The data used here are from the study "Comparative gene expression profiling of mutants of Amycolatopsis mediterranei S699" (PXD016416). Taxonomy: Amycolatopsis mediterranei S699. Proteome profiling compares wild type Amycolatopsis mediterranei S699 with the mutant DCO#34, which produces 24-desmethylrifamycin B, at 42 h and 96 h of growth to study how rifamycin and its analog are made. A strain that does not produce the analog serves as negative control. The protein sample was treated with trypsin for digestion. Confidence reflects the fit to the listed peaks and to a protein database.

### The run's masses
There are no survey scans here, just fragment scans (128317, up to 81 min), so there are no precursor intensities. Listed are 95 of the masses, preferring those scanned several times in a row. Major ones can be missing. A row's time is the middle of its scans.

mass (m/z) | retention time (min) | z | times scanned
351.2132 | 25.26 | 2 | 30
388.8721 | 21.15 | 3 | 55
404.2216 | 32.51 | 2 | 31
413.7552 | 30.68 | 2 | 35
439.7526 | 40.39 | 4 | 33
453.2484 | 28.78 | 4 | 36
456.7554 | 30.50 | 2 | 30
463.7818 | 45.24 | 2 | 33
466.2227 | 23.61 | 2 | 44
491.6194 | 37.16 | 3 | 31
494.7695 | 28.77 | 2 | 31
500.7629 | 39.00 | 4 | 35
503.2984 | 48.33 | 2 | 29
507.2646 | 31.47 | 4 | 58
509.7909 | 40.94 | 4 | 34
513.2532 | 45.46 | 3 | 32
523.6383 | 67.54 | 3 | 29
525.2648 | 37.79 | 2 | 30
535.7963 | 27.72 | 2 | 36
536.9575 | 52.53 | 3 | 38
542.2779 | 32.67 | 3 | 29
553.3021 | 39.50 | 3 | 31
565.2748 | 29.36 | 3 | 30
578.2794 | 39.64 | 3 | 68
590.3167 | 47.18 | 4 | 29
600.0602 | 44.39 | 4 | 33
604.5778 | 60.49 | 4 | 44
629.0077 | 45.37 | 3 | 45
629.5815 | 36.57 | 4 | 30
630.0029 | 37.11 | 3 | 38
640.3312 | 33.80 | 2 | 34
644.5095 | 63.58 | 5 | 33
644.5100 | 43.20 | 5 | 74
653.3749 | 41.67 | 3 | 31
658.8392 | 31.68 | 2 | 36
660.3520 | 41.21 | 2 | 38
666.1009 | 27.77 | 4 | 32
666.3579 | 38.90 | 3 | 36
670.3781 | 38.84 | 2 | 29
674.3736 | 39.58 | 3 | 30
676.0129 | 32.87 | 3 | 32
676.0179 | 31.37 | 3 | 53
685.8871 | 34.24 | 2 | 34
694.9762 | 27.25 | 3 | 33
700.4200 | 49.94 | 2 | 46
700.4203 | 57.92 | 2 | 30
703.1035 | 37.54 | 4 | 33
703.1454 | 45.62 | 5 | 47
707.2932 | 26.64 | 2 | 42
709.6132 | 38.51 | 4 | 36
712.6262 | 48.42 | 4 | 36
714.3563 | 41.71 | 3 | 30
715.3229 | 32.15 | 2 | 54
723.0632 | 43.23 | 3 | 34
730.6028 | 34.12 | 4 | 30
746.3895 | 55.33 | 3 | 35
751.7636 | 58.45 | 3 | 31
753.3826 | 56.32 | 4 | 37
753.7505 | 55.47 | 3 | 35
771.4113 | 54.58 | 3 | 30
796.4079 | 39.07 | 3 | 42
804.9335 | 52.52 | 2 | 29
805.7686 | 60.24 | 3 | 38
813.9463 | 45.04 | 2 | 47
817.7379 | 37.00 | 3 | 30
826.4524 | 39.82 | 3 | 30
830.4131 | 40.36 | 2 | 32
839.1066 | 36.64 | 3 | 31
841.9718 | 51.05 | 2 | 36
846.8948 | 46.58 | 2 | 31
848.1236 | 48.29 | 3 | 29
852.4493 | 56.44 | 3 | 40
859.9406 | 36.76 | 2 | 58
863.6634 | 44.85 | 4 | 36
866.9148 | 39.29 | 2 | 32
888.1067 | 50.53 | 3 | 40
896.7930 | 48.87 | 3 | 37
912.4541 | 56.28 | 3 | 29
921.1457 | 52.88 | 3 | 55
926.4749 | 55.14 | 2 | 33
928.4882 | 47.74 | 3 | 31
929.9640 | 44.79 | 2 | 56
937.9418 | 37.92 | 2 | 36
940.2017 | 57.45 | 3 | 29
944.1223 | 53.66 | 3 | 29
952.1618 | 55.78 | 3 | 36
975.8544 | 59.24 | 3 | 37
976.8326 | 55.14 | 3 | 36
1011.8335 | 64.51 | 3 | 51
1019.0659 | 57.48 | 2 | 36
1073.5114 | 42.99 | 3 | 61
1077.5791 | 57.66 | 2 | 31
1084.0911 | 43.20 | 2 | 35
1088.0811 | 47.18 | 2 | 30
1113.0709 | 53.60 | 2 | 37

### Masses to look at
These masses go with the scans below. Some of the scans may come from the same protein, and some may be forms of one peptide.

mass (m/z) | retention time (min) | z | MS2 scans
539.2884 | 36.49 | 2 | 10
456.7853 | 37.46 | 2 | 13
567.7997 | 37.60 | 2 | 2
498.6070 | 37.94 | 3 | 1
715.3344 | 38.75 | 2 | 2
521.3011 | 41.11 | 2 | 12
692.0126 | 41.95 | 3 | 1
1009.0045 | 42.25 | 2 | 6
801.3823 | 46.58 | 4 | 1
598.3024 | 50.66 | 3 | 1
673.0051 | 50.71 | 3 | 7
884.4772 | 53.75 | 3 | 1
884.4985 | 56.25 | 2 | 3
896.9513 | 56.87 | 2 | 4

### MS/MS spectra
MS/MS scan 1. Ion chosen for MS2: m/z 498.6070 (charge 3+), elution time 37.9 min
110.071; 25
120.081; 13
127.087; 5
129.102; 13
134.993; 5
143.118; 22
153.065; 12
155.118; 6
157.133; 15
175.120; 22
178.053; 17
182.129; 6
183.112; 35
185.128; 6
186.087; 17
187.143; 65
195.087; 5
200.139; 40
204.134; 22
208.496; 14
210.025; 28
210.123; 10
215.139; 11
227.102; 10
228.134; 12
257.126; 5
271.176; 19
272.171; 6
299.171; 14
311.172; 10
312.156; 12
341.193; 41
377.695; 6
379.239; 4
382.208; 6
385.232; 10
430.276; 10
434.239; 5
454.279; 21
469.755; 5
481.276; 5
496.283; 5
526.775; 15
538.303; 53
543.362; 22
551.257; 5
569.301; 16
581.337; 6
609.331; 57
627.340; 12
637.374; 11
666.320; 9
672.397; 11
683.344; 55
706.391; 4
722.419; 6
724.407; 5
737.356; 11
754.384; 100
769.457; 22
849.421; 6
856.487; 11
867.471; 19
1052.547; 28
Ions assigned:
- 204.134: y2+ +GK
- 341.193: y3+ +H
- 454.279: y4+ +I
- 569.301: y5+ +D
- 683.344: y6+ +N
- 754.384: y7+ +A
- 377.695: y7++
- 867.471: y8+ +I
- 434.239: y8++
- 469.755: y9++ +A
- 1052.547: y11+ +GG
- 526.775: y11++
- 228.134: b2+ +QV
- 627.340: b7+
- 129.102: y1-H2O+
- 666.320: y6-NH3+
- 737.356: y7-NH3+
- 210.123: b2-H2O+
- 311.172: b3-H2O+
- 312.156: b3-NH3+
- 481.276: b5-H2O+
- 538.303: b6-H2O+
- 609.331: b7-H2O+
- 722.419: b8-H2O+
- 200.139: a2+
- 157.133: int AI-CO
- 185.128: int AI
- 186.087: int AN
- 187.143: int TI-CO
- 195.087: int HG
- 215.139: int TI
- 299.171: int IAN
- 110.071: Imm-H
Proposed sequence: QVTIGGAIANDIHGK
Confidence in the match: firm, 99%
Source protein: FAD linked oxidase-like protein (RAM_01165, A0A9R0U5P7)

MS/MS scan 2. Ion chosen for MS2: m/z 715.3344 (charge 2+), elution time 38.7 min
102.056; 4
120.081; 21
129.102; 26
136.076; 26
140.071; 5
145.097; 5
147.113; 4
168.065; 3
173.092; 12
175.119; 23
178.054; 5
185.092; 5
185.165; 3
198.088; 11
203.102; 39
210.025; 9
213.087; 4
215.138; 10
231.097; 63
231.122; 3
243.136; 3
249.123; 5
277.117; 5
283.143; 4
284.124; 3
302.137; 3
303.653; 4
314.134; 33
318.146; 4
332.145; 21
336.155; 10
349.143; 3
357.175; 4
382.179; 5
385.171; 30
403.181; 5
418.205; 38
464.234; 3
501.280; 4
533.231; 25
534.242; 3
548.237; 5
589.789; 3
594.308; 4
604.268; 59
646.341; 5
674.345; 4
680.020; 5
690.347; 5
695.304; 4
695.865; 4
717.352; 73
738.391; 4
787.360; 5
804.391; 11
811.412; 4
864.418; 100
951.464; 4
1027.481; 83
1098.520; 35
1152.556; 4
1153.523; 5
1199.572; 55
Ions assigned:
- 175.119: y1+ +R
- 418.205: y3+ +NE
- 533.231: y4+ +D
- 604.268: y5+ +A
- 717.352: y6+ +L
- 864.418: y7+ +F
- 1027.481: y8+ +Y
- 1098.520: y9+ +A
- 1199.572: y10+ +T
- 231.097: b2+ +TE
- 332.145: b3+ +T
- 403.181: b4+ +A
- 213.087: b2-H2O+
- 314.134: b3-H2O+
- 385.171: b4-H2O+
- 548.237: b5-H2O+
- 695.304: b6-H2O+
- 203.102: a2+
- 145.097: int TA-CO
- 173.092: int TA
- 284.124: int ETA-H2O
- 302.137: int ETA
- 318.146: int TAY-H2O
- 336.155: int TAY
- 382.179: int AYF
- 102.056: Imm-E
- 120.081: Imm-F
- 136.076: Imm-Y
Proposed sequence: TETAYFLADNER
Confidence in the match: firm, 99%
Source protein: FAD linked oxidase-like protein (RAM_01165, A0A9R0U5P7)

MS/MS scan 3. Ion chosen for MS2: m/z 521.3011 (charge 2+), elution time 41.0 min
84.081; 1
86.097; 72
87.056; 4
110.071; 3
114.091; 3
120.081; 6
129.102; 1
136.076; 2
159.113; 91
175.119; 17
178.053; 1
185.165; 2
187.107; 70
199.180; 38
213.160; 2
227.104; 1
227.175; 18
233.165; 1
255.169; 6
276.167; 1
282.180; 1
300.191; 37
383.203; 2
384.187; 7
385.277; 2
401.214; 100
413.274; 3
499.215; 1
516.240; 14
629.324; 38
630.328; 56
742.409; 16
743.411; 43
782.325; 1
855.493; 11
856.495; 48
Ions assigned:
- 175.119: y1+ +R
- 401.214: y3+ +PE
- 516.240: y4+ +D
- 629.324: y5+ +L
- 742.409: y6+ +I
- 855.493: y7+ +L
- 187.107: b2+ +SV
- 300.191: b3+ +L
- 413.274: b4+ +I
- 383.203: y3-H2O+
- 384.187: y3-NH3+
- 499.215: y4-NH3+
- 282.180: b3-H2O+
- 159.113: a2+
- 385.277: a4+
- 185.165: int VL-CO
- 199.180: int LI-CO
- 213.160: int VL
- 227.104: int PE
- 227.175: int LI
- 86.097: Imm-L/I
Proposed sequence: SVLILDPER
Confidence in the match: firm, 99%
Source protein: CRP-like cAMP-activated global transcriptional regulator (RAM_45315, A0A9R0P7B9)

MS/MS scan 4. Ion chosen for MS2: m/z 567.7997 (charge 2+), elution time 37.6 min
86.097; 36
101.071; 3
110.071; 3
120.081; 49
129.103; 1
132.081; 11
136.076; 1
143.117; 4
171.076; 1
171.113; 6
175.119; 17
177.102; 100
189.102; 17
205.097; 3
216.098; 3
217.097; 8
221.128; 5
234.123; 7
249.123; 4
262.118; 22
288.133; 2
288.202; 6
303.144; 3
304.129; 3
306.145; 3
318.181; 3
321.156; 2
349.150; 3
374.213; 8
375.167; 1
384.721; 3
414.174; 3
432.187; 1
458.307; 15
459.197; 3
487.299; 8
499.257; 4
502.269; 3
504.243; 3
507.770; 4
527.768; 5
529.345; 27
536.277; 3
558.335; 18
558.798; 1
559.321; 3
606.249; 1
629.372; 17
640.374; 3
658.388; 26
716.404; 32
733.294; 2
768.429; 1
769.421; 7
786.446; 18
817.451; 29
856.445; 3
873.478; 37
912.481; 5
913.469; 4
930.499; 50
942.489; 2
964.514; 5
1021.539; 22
Ions assigned:
- 175.119: y1+ +R
- 288.202: y2+ +L
- 458.307: y4+ +GL
- 529.345: y5+ +A
- 658.388: y6+ +E
- 786.446: y7+ +Q
- 873.478: y8+ +S
- 930.499: y9+ +G
- 205.097: b1+ +[Carbamidomethyl]-F
- 262.118: b2+ +G
- 349.150: b3+ +S
- 606.249: b5+ +QE
- 640.374: y6-H2O+
- 768.429: y7-H2O+
- 769.421: y7-NH3+
- 384.721: y7-H2O++
- 856.445: y8-NH3+
- 912.481: y9-H2O+
- 913.469: y9-NH3+
- 459.197: b4-H2O+
- 177.102: a1+
- 234.123: a2+
- 321.156: a3+
- 558.798: prec-H2O++
- 143.117: int GL-CO
- 171.113: int GL
- 216.098: int SQ
- 86.097: Imm-L/I
- 101.071: Imm-Q
- 120.081: Imm-F
Proposed sequence: [Carbamidomethyl]-FGSQEAGLLR
Confidence in the match: good, 85%
Source protein: CRP-like cAMP-activated global transcriptional regulator (RAM_45315, A0A9R0P7B9)

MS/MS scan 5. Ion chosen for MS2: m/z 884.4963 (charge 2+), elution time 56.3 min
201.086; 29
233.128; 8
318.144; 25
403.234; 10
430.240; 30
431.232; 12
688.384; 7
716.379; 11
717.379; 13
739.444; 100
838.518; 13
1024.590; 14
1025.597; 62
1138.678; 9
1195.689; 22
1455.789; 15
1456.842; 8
Ions assigned:
- 430.240: y4+
- 739.444: y7+ +PVL
- 838.518: y8+ +V
- 1024.590: y9+ +W
- 201.086: b2+ +EA
- 318.144: int PYG
- 716.379: int PYGLWV
Proposed sequence: EALPYGLWVPVLPGTR
Confidence in the match: good, 90%
Source protein: FAD linked oxidase-like protein (RAM_01165, A0A9R0U5P7)

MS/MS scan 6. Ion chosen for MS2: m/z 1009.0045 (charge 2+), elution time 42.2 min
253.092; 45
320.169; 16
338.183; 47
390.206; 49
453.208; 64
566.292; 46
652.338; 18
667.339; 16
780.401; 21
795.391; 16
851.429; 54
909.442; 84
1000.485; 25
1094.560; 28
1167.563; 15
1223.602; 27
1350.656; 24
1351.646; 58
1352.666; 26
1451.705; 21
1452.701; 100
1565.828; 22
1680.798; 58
Ions assigned:
- 390.206: y4+
- 652.338: y6+ +YV
- 780.401: y7+ +Q
- 851.429: y8+ +A
- 1350.656: y12+
- 1451.705: y13+ +T
- 338.183: b3+ +VTH
- 453.208: b4+ +D
- 566.292: b5+ +L
- 667.339: b6+ +T
- 795.391: b7+ +Q
- 320.169: b3-H2O+
- 1000.485: prec-NH3++
- 253.092: int HD
Proposed sequence: VTHDLTQEEIAQYVGASR
Confidence in the match: firm, 99%
Source protein: CRP-like cAMP-activated global transcriptional regulator (RAM_45315, A0A9R0P7B9)

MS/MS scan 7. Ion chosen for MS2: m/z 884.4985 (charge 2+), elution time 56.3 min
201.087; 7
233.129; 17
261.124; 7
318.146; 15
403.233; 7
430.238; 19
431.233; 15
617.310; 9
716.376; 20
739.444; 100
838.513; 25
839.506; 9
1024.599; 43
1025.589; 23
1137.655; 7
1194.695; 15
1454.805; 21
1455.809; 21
The same precursor as scan 5 and at about the same time. Recurring here: scan 5's b2+, y4+, y7+, y8+ and y9+.
Ions assigned:
- 430.238: y4+
- 739.444: y7+ +PVL
- 838.513: y8+ +V
- 1024.599: y9+ +W
- 1194.695: y11+ +GL
- 1454.805: y13+ +PY
- 201.087: b2+ +EA
- 233.129: int PY-CO
- 261.124: int PY
- 318.146: int PYG
- 617.310: int PYGLW
- 716.376: int PYGLWV
- 1455.809: y13+ 13C
Proposed sequence: EALPYGLWVPVLPGTR
Confidence in the match: good, 90%
Source protein: FAD linked oxidase-like protein (RAM_01165, A0A9R0U5P7)

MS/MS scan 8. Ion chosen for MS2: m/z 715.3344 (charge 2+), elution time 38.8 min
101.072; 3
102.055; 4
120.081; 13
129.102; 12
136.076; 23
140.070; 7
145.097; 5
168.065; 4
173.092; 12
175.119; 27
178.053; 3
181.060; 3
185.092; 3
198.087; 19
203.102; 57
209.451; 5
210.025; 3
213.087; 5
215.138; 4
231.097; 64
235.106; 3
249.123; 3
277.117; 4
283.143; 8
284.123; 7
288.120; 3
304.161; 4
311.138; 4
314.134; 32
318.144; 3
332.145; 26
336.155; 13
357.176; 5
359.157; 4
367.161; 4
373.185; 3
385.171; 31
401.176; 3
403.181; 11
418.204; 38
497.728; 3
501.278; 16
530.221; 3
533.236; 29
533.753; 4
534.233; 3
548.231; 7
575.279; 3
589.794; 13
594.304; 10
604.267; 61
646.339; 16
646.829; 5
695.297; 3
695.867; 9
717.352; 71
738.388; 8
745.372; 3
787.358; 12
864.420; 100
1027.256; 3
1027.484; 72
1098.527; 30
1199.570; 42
Same precursor as scan 2 and at about the same time. Shared peaks include that scan's y3+, y4+, y5+, y6+, y7+, y8+, y9+ and y10+.
Ions assigned:
- 175.119: y1+ +R
- 304.161: y2+ +E
- 418.204: y3+ +N
- 533.236: y4+ +D
- 604.267: y5+ +A
- 717.352: y6+ +L
- 864.420: y7+ +F
- 1027.484: y8+ +Y
- 1098.527: y9+ +A
- 1199.570: y10+ +T
- 231.097: b2+ +TE
- 332.145: b3+ +T
- 403.181: b4+ +A
- 401.176: y3-NH3+
- 213.087: b2-H2O+
- 314.134: b3-H2O+
- 385.171: b4-H2O+
- 548.231: b5-H2O+
- 695.297: b6-H2O+
- 203.102: a2+
- 145.097: int TA-CO
- 173.092: int TA
- 235.106: int AY
- 283.143: int YF-CO
- 311.138: int YF
- 318.144: int TAY-H2O
- 336.155: int TAY
- 102.055: Imm-E
- 120.081: Imm-F
- 136.076: Imm-Y
Proposed sequence: TETAYFLADNER
Confidence in the match: firm, 99%
Source protein: FAD linked oxidase-like protein (RAM_01165, A0A9R0U5P7)

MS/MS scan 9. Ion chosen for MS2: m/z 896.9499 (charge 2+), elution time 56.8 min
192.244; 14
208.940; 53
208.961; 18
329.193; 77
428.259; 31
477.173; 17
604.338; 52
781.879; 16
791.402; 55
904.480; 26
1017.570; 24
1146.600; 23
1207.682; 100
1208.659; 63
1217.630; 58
Ions assigned:
- 329.193: y3+ +PGR
- 428.259: y4+ +V
- 791.402: y7+ +FTD
- 904.480: y8+ +I
- 1017.570: y9+ +L
- 1146.600: y10+ +E
- 1217.630: y11+ +A
- 477.173: b4+
Proposed sequence: TNNM[Oxidation]VAELIFTDVPGR
Confidence in the match: firm, 99%
Source protein: CRP-like cAMP-activated global transcriptional regulator (RAM_45315, A0A9R0P7B9)

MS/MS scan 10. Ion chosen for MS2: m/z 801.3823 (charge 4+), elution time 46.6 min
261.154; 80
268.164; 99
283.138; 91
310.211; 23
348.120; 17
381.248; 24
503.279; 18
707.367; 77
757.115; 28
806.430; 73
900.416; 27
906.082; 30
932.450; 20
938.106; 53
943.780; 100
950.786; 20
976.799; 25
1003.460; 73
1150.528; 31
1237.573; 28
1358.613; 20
Ions assigned: no assignments
Proposed sequence: not identified

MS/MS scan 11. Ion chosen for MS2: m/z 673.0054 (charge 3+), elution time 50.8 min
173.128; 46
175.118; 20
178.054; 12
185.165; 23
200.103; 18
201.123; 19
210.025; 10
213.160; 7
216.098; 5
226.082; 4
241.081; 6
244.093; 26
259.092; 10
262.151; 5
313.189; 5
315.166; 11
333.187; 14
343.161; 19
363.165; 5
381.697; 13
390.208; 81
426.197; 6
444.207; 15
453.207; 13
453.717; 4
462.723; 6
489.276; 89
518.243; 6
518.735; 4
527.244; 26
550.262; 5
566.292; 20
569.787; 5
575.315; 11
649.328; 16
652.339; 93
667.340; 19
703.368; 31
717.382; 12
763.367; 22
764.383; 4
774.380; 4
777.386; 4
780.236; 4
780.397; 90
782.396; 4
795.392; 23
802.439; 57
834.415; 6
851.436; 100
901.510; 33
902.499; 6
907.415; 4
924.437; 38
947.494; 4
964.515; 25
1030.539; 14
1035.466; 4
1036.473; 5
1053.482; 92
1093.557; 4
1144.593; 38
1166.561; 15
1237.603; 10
The same neutral mass as scan 6, at another charge, but 9 min later. Recurring here: that scan's b4+, b5+, b6+, b7+, y4+, y6+, y7+ and y8+.
Ions assigned:
- 175.118: y1+ +R
- 262.151: y2+ +S
- 333.187: y3+ +A
- 390.208: y4+ +G
- 489.276: y5+ +V
- 652.339: y6+ +Y
- 780.397: y7+ +Q
- 851.436: y8+ +A
- 964.515: y9+ +I
- 1093.557: y10+ +E
- 201.123: b2+ +VT
- 453.207: b4+ +HD
- 566.292: b5+ +L
- 667.340: b6+ +T
- 795.392: b7+ +Q
- 924.437: b8+ +E
- 462.723: b8++
- 1053.482: b9+ +E
- 527.244: b9++
- 1166.561: b10+ +I
- 1237.603: b11+ +A
- 763.367: y7-NH3+
- 381.697: y7-H2O++
- 834.415: y8-NH3+
- 947.494: y9-NH3+
- 774.380: y14-NH3++
- 649.328: b6-H2O+
- 777.386: b7-H2O+
- 907.415: b8-NH3+
- 453.717: b8-H2O++
- 1035.466: b9-H2O+
- 518.243: b9-H2O++
- 518.735: b9-NH3++
- 173.128: a2+
- 200.103: int AQ
- 216.098: int GAS
- 241.081: int EE-H2O
- 259.092: int EE
- 363.165: int AQY
- 1036.473: b9-H2O+ 13C
Proposed sequence: VTHDLTQEEIAQYVGASR
Confidence in the match: firm, 99%
Source protein: CRP-like cAMP-activated global transcriptional regulator (RAM_45315, A0A9R0P7B9)
Another precursor seems to contribute: TVNEVVQELSAR, 2+, precursor 672.86. Ions: b3+ 315.166, b4+ 444.207, y5+ 575.315, y6+ 703.368, y7+ 802.439, y8+ 901.510, y10+ 1144.593

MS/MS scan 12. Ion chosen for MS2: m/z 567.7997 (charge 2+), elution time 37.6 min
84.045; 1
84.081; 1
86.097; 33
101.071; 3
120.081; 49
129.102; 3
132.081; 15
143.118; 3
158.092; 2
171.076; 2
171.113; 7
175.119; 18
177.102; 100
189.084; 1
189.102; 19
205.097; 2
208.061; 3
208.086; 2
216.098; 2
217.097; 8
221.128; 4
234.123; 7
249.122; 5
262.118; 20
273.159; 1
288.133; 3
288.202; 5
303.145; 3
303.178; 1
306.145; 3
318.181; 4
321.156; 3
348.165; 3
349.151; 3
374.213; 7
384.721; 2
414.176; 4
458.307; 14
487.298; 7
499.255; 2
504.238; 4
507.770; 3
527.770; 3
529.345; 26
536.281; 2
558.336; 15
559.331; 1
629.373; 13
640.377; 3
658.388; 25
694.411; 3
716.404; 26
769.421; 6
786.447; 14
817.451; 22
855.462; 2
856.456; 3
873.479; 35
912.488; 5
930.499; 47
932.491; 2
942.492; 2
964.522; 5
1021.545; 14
The same precursor as scan 4 and at about the same time. The peaks in common include scan 4's y1+, y2+, y4+, y5+, y6+, y7+, y8+ and y9+.
Ions assigned:
- 175.119: y1+ +R
- 288.202: y2+ +L
- 458.307: y4+ +GL
- 529.345: y5+ +A
- 658.388: y6+ +E
- 786.447: y7+ +Q
- 873.479: y8+ +S
- 930.499: y9+ +G
- 205.097: b1+ +[Carbamidomethyl]-F
- 262.118: b2+ +G
- 349.151: b3+ +S
- 158.092: y1-NH3+
- 640.377: y6-H2O+
- 769.421: y7-NH3+
- 384.721: y7-H2O++
- 855.462: y8-H2O+
- 856.456: y8-NH3+
- 912.488: y9-H2O+
- 177.102: a1+
- 234.123: a2+
- 321.156: a3+
- 143.118: int GL-CO
- 171.113: int GL
- 216.098: int SQ
- 84.045: Imm-E-H2O
- 86.097: Imm-L/I
- 101.071: Imm-Q
- 120.081: Imm-F
Proposed sequence: [Carbamidomethyl]-FGSQEAGLLR
Confidence in the match: fair, 80%
Source protein: CRP-like cAMP-activated global transcriptional regulator (RAM_45315, A0A9R0P7B9), if the peptide is right

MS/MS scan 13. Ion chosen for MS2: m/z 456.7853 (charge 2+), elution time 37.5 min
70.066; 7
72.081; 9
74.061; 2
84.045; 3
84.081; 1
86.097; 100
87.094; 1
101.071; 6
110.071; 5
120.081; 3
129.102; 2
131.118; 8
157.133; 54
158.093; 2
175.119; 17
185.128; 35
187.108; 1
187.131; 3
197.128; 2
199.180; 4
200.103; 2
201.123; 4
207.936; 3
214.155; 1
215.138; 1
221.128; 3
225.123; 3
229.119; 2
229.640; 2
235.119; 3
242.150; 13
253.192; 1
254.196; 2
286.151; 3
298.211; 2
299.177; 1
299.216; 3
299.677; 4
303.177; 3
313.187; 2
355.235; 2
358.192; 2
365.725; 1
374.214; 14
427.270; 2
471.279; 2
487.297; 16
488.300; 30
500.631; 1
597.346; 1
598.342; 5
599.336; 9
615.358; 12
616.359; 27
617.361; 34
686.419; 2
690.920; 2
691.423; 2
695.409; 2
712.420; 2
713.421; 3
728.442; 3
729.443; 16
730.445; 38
Ions assigned:
- 175.119: y1+ +R
- 303.177: y2+ +Q
- 374.214: y3+ +A
- 487.297: y4+ +L
- 615.358: y5+ +Q
- 728.442: y6+ +L
- 185.128: b2+ +AL
- 298.211: b3+ +L
- 158.093: y1-NH3+
- 286.151: y2-NH3+
- 157.133: a2+
- 200.103: int AQ
- 214.155: int LQ-CO
- 242.150: int LQ
- 313.187: int QLA
- 355.235: int LLQ
- 84.045: Imm-Q-NH3
- 86.097: Imm-L/I
- 101.071: Imm-Q
Proposed sequence: ALLQLAQR
Confidence in the match: firm, 99%
Source protein: CRP-like cAMP-activated global transcriptional regulator (RAM_45315, A0A9R0P7B9)

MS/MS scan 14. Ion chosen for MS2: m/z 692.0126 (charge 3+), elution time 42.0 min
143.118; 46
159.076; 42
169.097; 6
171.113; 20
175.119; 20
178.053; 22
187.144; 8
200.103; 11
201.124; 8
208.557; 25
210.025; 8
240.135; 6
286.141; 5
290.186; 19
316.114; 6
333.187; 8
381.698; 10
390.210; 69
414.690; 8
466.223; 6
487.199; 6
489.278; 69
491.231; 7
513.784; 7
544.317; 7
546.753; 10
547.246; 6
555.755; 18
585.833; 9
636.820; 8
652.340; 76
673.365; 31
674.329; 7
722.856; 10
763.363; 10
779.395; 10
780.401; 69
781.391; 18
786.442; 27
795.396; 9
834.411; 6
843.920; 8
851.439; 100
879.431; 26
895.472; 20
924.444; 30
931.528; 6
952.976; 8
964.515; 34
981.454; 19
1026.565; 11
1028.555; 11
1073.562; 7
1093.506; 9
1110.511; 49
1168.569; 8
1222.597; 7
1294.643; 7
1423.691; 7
Ions assigned:
- 175.119: y1+ +R
- 333.187: y3+ +AS
- 390.210: y4+ +G
- 489.278: y5+ +V
- 652.340: y6+ +Y
- 780.401: y7+ +Q
- 851.439: y8+ +A
- 964.515: y9+ +I
- 201.124: b2+ +VT
- 795.396: b7+
- 981.454: b8+ +E[Carbamidomethyl]
- 491.231: b8++
- 1110.511: b9+ +E
- 555.755: b9++
- 1294.643: b11+ +IA
- 763.363: y7-NH3+
- 381.698: y7-H2O++
- 834.411: y8-NH3+
- 546.753: b9-H2O++
- 547.246: b9-NH3++
- 159.076: int AS
- 200.103: int AQ
- 316.114: int E[Carbamidomethyl]E
Proposed sequence: VTHDLTQE[Carbamidomethyl]EIAQYVGASR
Confidence in the match: speculative, 25%
Runners-up: VTHDLTQEE[Carbamidomethyl]IAQYVGASR, speculative, 20%; VTH[Carbamidomethyl]DLTQEEIAQYVGASR, speculative, 15%; VTHD[Carbamidomethyl]LTQEEIAQYVGASR, speculative, 10%
Same sequence; the site is what is uncertain.
Source protein: CRP-like cAMP-activated global transcriptional regulator (RAM_45315, A0A9R0P7B9), if the peptide is right

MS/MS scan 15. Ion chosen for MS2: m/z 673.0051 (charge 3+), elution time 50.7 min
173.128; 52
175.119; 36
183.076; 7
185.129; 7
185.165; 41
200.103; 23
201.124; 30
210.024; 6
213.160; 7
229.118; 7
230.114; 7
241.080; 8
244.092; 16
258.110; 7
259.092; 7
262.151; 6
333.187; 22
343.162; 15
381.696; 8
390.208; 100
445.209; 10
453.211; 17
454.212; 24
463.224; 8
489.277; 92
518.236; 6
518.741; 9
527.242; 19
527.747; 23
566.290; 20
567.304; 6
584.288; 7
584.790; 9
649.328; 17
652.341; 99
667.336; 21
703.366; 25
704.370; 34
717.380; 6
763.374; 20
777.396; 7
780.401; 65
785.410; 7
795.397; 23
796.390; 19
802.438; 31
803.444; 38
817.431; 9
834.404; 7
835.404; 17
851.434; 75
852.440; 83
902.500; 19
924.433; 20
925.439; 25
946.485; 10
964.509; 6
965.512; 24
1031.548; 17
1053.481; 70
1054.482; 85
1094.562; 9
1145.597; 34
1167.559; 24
Same precursor as scan 11 and at about the same time. Recurring here: that scan's y2+, y3+, y4+, y5+, y6+, y7+, y8+ and y9+.
Ions assigned:
- 175.119: y1+ +R
- 262.151: y2+ +S
- 333.187: y3+ +A
- 390.208: y4+ +G
- 489.277: y5+ +V
- 652.341: y6+ +Y
- 780.401: y7+ +Q
- 851.434: y8+ +A
- 964.509: y9+ +I
- 201.124: b2+ +VT
- 453.211: b4+ +HD
- 566.290: b5+ +L
- 667.336: b6+ +T
- 795.397: b7+ +Q
- 924.433: b8+ +E
- 1053.481: b9+ +E
- 527.242: b9++
- 763.374: y7-NH3+
- 381.696: y7-H2O++
- 834.404: y8-NH3+
- 649.328: b6-H2O+
- 777.396: b7-H2O+
- 454.212: b8-NH3++
- 518.236: b9-H2O++
- 518.741: b9-NH3++
- 173.128: a2+
- 185.129: int IA
- 200.103: int AQ
- 229.118: int DL
- 230.114: int TQ
- 241.080: int EE-H2O
- 259.092: int EE
- 527.747: b9++ 13C
- 1054.482: b9+ 13C
Proposed sequence: VTHDLTQEEIAQYVGASR
Confidence in the match: firm, 99%
Source protein: CRP-like cAMP-activated global transcriptional regulator (RAM_45315, A0A9R0P7B9)

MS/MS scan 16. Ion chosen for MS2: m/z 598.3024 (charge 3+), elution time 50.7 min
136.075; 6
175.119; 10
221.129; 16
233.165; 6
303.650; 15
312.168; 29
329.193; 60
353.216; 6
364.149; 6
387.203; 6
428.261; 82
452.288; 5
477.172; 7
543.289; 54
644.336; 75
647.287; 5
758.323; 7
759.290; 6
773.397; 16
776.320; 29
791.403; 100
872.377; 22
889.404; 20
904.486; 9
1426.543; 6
The same neutral mass as scan 9, at another charge, but 6 min earlier. The peaks in common include scan 9's b4+, y3+, y4+, y7+ and y8+.
Ions assigned:
- 175.119: y1+ +R
- 329.193: y3+ +PG
- 428.261: y4+ +V
- 543.289: y5+ +D
- 644.336: y6+ +T
- 791.403: y7+ +F
- 904.486: y8+ +I
- 477.172: b4+
- 647.287: b6+ +VA
- 776.320: b7+ +E
- 889.404: b8+ +L
- 312.168: y3-NH3+
- 773.397: y7-H2O+
- 387.203: y7-H2O++
- 759.290: b7-NH3+
- 872.377: b8-NH3+
- 364.149: int FTD
Proposed sequence: TNNM[Oxidation]VAELIFTDVPGR
Confidence in the match: firm, 99%
Source protein: CRP-like cAMP-activated global transcriptional regulator (RAM_45315, A0A9R0P7B9)

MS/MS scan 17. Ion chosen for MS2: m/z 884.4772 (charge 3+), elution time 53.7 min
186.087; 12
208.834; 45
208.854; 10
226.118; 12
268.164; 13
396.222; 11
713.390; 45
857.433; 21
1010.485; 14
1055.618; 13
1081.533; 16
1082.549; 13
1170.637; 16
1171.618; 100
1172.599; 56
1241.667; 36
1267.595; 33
Ions assigned:
- 713.390: y7+
- 1171.618: y11+
- 186.087: b2+ +AN
- 396.222: b4+ +PL
- 857.433: b8+
- 1082.549: b10+ +PQ
Proposed sequence: ANPLKFDAPQLATLPDVFPNGLANK
Confidence in the match: tentative, 60%
Source protein: FAD linked oxidase-like protein (RAM_01165, A0A9R0U5P7), if the peptide is right

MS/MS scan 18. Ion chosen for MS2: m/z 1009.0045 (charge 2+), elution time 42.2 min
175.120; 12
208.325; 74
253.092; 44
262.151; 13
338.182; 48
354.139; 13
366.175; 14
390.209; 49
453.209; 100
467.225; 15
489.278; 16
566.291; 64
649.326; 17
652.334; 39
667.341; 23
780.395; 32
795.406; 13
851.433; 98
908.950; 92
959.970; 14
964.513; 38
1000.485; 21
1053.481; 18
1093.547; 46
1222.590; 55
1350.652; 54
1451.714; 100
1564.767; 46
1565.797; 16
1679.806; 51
The same precursor as scan 6 and at about the same time. Shared peaks include scan 6's b6+, b7+, y4+, y6+, y7+, y8+, y12+ and y13+.
Ions assigned:
- 175.120: y1+ +R
- 262.151: y2+ +S
- 390.209: y4+ +GA
- 489.278: y5+ +V
- 652.334: y6+ +Y
- 780.395: y7+ +Q
- 851.433: y8+ +A
- 964.513: y9+ +I
- 1093.547: y10+ +E
- 1222.590: y11+ +E
- 1350.652: y12+ +Q
- 1451.714: y13+ +T
- 1564.767: y14+ +L
- 1679.806: y15+ +D
- 908.950: y16++ +H
- 338.182: b3+ +VTH
- 453.209: b4+ +D
- 566.291: b5+ +L
- 667.341: b6+ +T
- 795.406: b7+ +Q
- 1053.481: b9+ +EE
- 649.326: b6-H2O+
- 1000.485: prec-NH3++
- 253.092: int HD
- 354.139: int THD
- 366.175: int HDL
- 467.225: int THDL
Proposed sequence: VTHDLTQEEIAQYVGASR
Confidence in the match: firm, 99%
Source protein: CRP-like cAMP-activated global transcriptional regulator (RAM_45315, A0A9R0P7B9)

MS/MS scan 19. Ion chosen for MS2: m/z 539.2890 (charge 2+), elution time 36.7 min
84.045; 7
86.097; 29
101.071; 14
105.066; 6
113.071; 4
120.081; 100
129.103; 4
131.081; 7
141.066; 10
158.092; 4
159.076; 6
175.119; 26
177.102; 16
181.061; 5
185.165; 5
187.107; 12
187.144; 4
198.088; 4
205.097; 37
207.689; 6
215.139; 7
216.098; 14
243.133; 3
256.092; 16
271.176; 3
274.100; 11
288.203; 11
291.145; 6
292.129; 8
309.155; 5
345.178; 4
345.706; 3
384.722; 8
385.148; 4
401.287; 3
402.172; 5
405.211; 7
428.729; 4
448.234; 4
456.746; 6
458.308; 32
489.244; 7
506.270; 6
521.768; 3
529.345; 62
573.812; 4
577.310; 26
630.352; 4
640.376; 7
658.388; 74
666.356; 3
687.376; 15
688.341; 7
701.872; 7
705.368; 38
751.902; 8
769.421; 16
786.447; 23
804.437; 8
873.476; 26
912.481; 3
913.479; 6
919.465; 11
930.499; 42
Against scan 4, the neutral mass is about 57.02 Da lighter. Shared peaks include that scan's y1+, y2+, y4+, y5+, y6+, y7+, y8+ and y9+. Shifted by that mass: scan 4's b2+ to 205.097, b3+ to 292.129.
Ions assigned:
- 175.119: y1+ +R
- 288.203: y2+ +L
- 401.287: y3+ +L
- 458.308: y4+ +G
- 529.345: y5+ +A
- 658.388: y6+ +E
- 786.447: y7+ +Q
- 873.476: y8+ +S
- 930.499: y9+ +G
- 205.097: b2+ +FG
- 292.129: b3+ +S
- 158.092: y1-NH3+
- 271.176: y2-NH3+
- 640.376: y6-H2O+
- 769.421: y7-NH3+
- 384.722: y7-H2O++
- 428.729: y8-NH3++
- 912.481: y9-H2O+
- 913.479: y9-NH3+
- 456.746: y9-H2O++
- 402.172: b4-H2O+
- 177.102: a2+
- 198.088: int SQ-H2O
- 216.098: int SQ
- 84.045: Imm-E-H2O
- 86.097: Imm-L/I
- 101.071: Imm-Q
- 120.081: Imm-F
Proposed sequence: FGSQEAGLLR
Confidence in the match: firm, 99%
Source protein: CRP-like cAMP-activated global transcriptional regulator (RAM_45315, A0A9R0P7B9)

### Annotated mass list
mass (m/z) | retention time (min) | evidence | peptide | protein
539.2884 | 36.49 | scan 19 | FGSQEAGLLR | CRP-like cAMP-activated global transcriptional regulator (A0A9R0P7B9)
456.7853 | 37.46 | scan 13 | ALLQLAQR | CRP-like cAMP-activated global transcriptional regulator (A0A9R0P7B9)
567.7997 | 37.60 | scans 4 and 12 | [Carbamidomethyl]-FGSQEAGLLR | CRP-like cAMP-activated global transcriptional regulator (A0A9R0P7B9)
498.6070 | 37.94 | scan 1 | QVTIGGAIANDIHGK | FAD linked oxidase-like protein (A0A9R0U5P7)
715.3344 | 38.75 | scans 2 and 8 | TETAYFLADNER | FAD linked oxidase-like protein (A0A9R0U5P7)
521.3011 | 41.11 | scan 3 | SVLILDPER | CRP-like cAMP-activated global transcriptional regulator (A0A9R0P7B9)
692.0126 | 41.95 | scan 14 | VTHDLTQE[Carbamidomethyl]EIAQYVGASR (only a guess) | CRP-like cAMP-activated global transcriptional regulator (A0A9R0P7B9), if the peptide is right
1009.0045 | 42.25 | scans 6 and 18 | VTHDLTQEEIAQYVGASR | CRP-like cAMP-activated global transcriptional regulator (A0A9R0P7B9)
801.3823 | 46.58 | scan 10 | not assigned | -
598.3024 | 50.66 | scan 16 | TNNM[Oxidation]VAELIFTDVPGR | CRP-like cAMP-activated global transcriptional regulator (A0A9R0P7B9)
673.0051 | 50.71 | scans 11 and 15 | VTHDLTQEEIAQYVGASR | CRP-like cAMP-activated global transcriptional regulator (A0A9R0P7B9)
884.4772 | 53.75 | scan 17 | ANPLKFDAPQLATLPDVFPNGLANK (uncertain) | FAD linked oxidase-like protein (A0A9R0U5P7), if the peptide is right
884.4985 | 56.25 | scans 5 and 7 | EALPYGLWVPVLPGTR | FAD linked oxidase-like protein (A0A9R0U5P7)
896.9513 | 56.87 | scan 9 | TNNM[Oxidation]VAELIFTDVPGR | CRP-like cAMP-activated global transcriptional regulator (A0A9R0P7B9)

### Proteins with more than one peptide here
- Scans 1, 2, 5, 7 and 8: 3 peptides of FAD linked oxidase-like protein (RAM_01165, A0A9R0U5P7). These scans cover residues 99-129 and 189-200 of its 456 residues. Scan 17 may belong here too.
- Scans 3, 4, 6, 9, 11, 13, 15, 16, 18 and 19: 5 peptides of CRP-like cAMP-activated global transcriptional regulator (RAM_45315, A0A9R0P7B9). These scans cover residues 134-149, 153-188 and 210-218 of its 224 residues. Scans 12 and 14 may belong here too.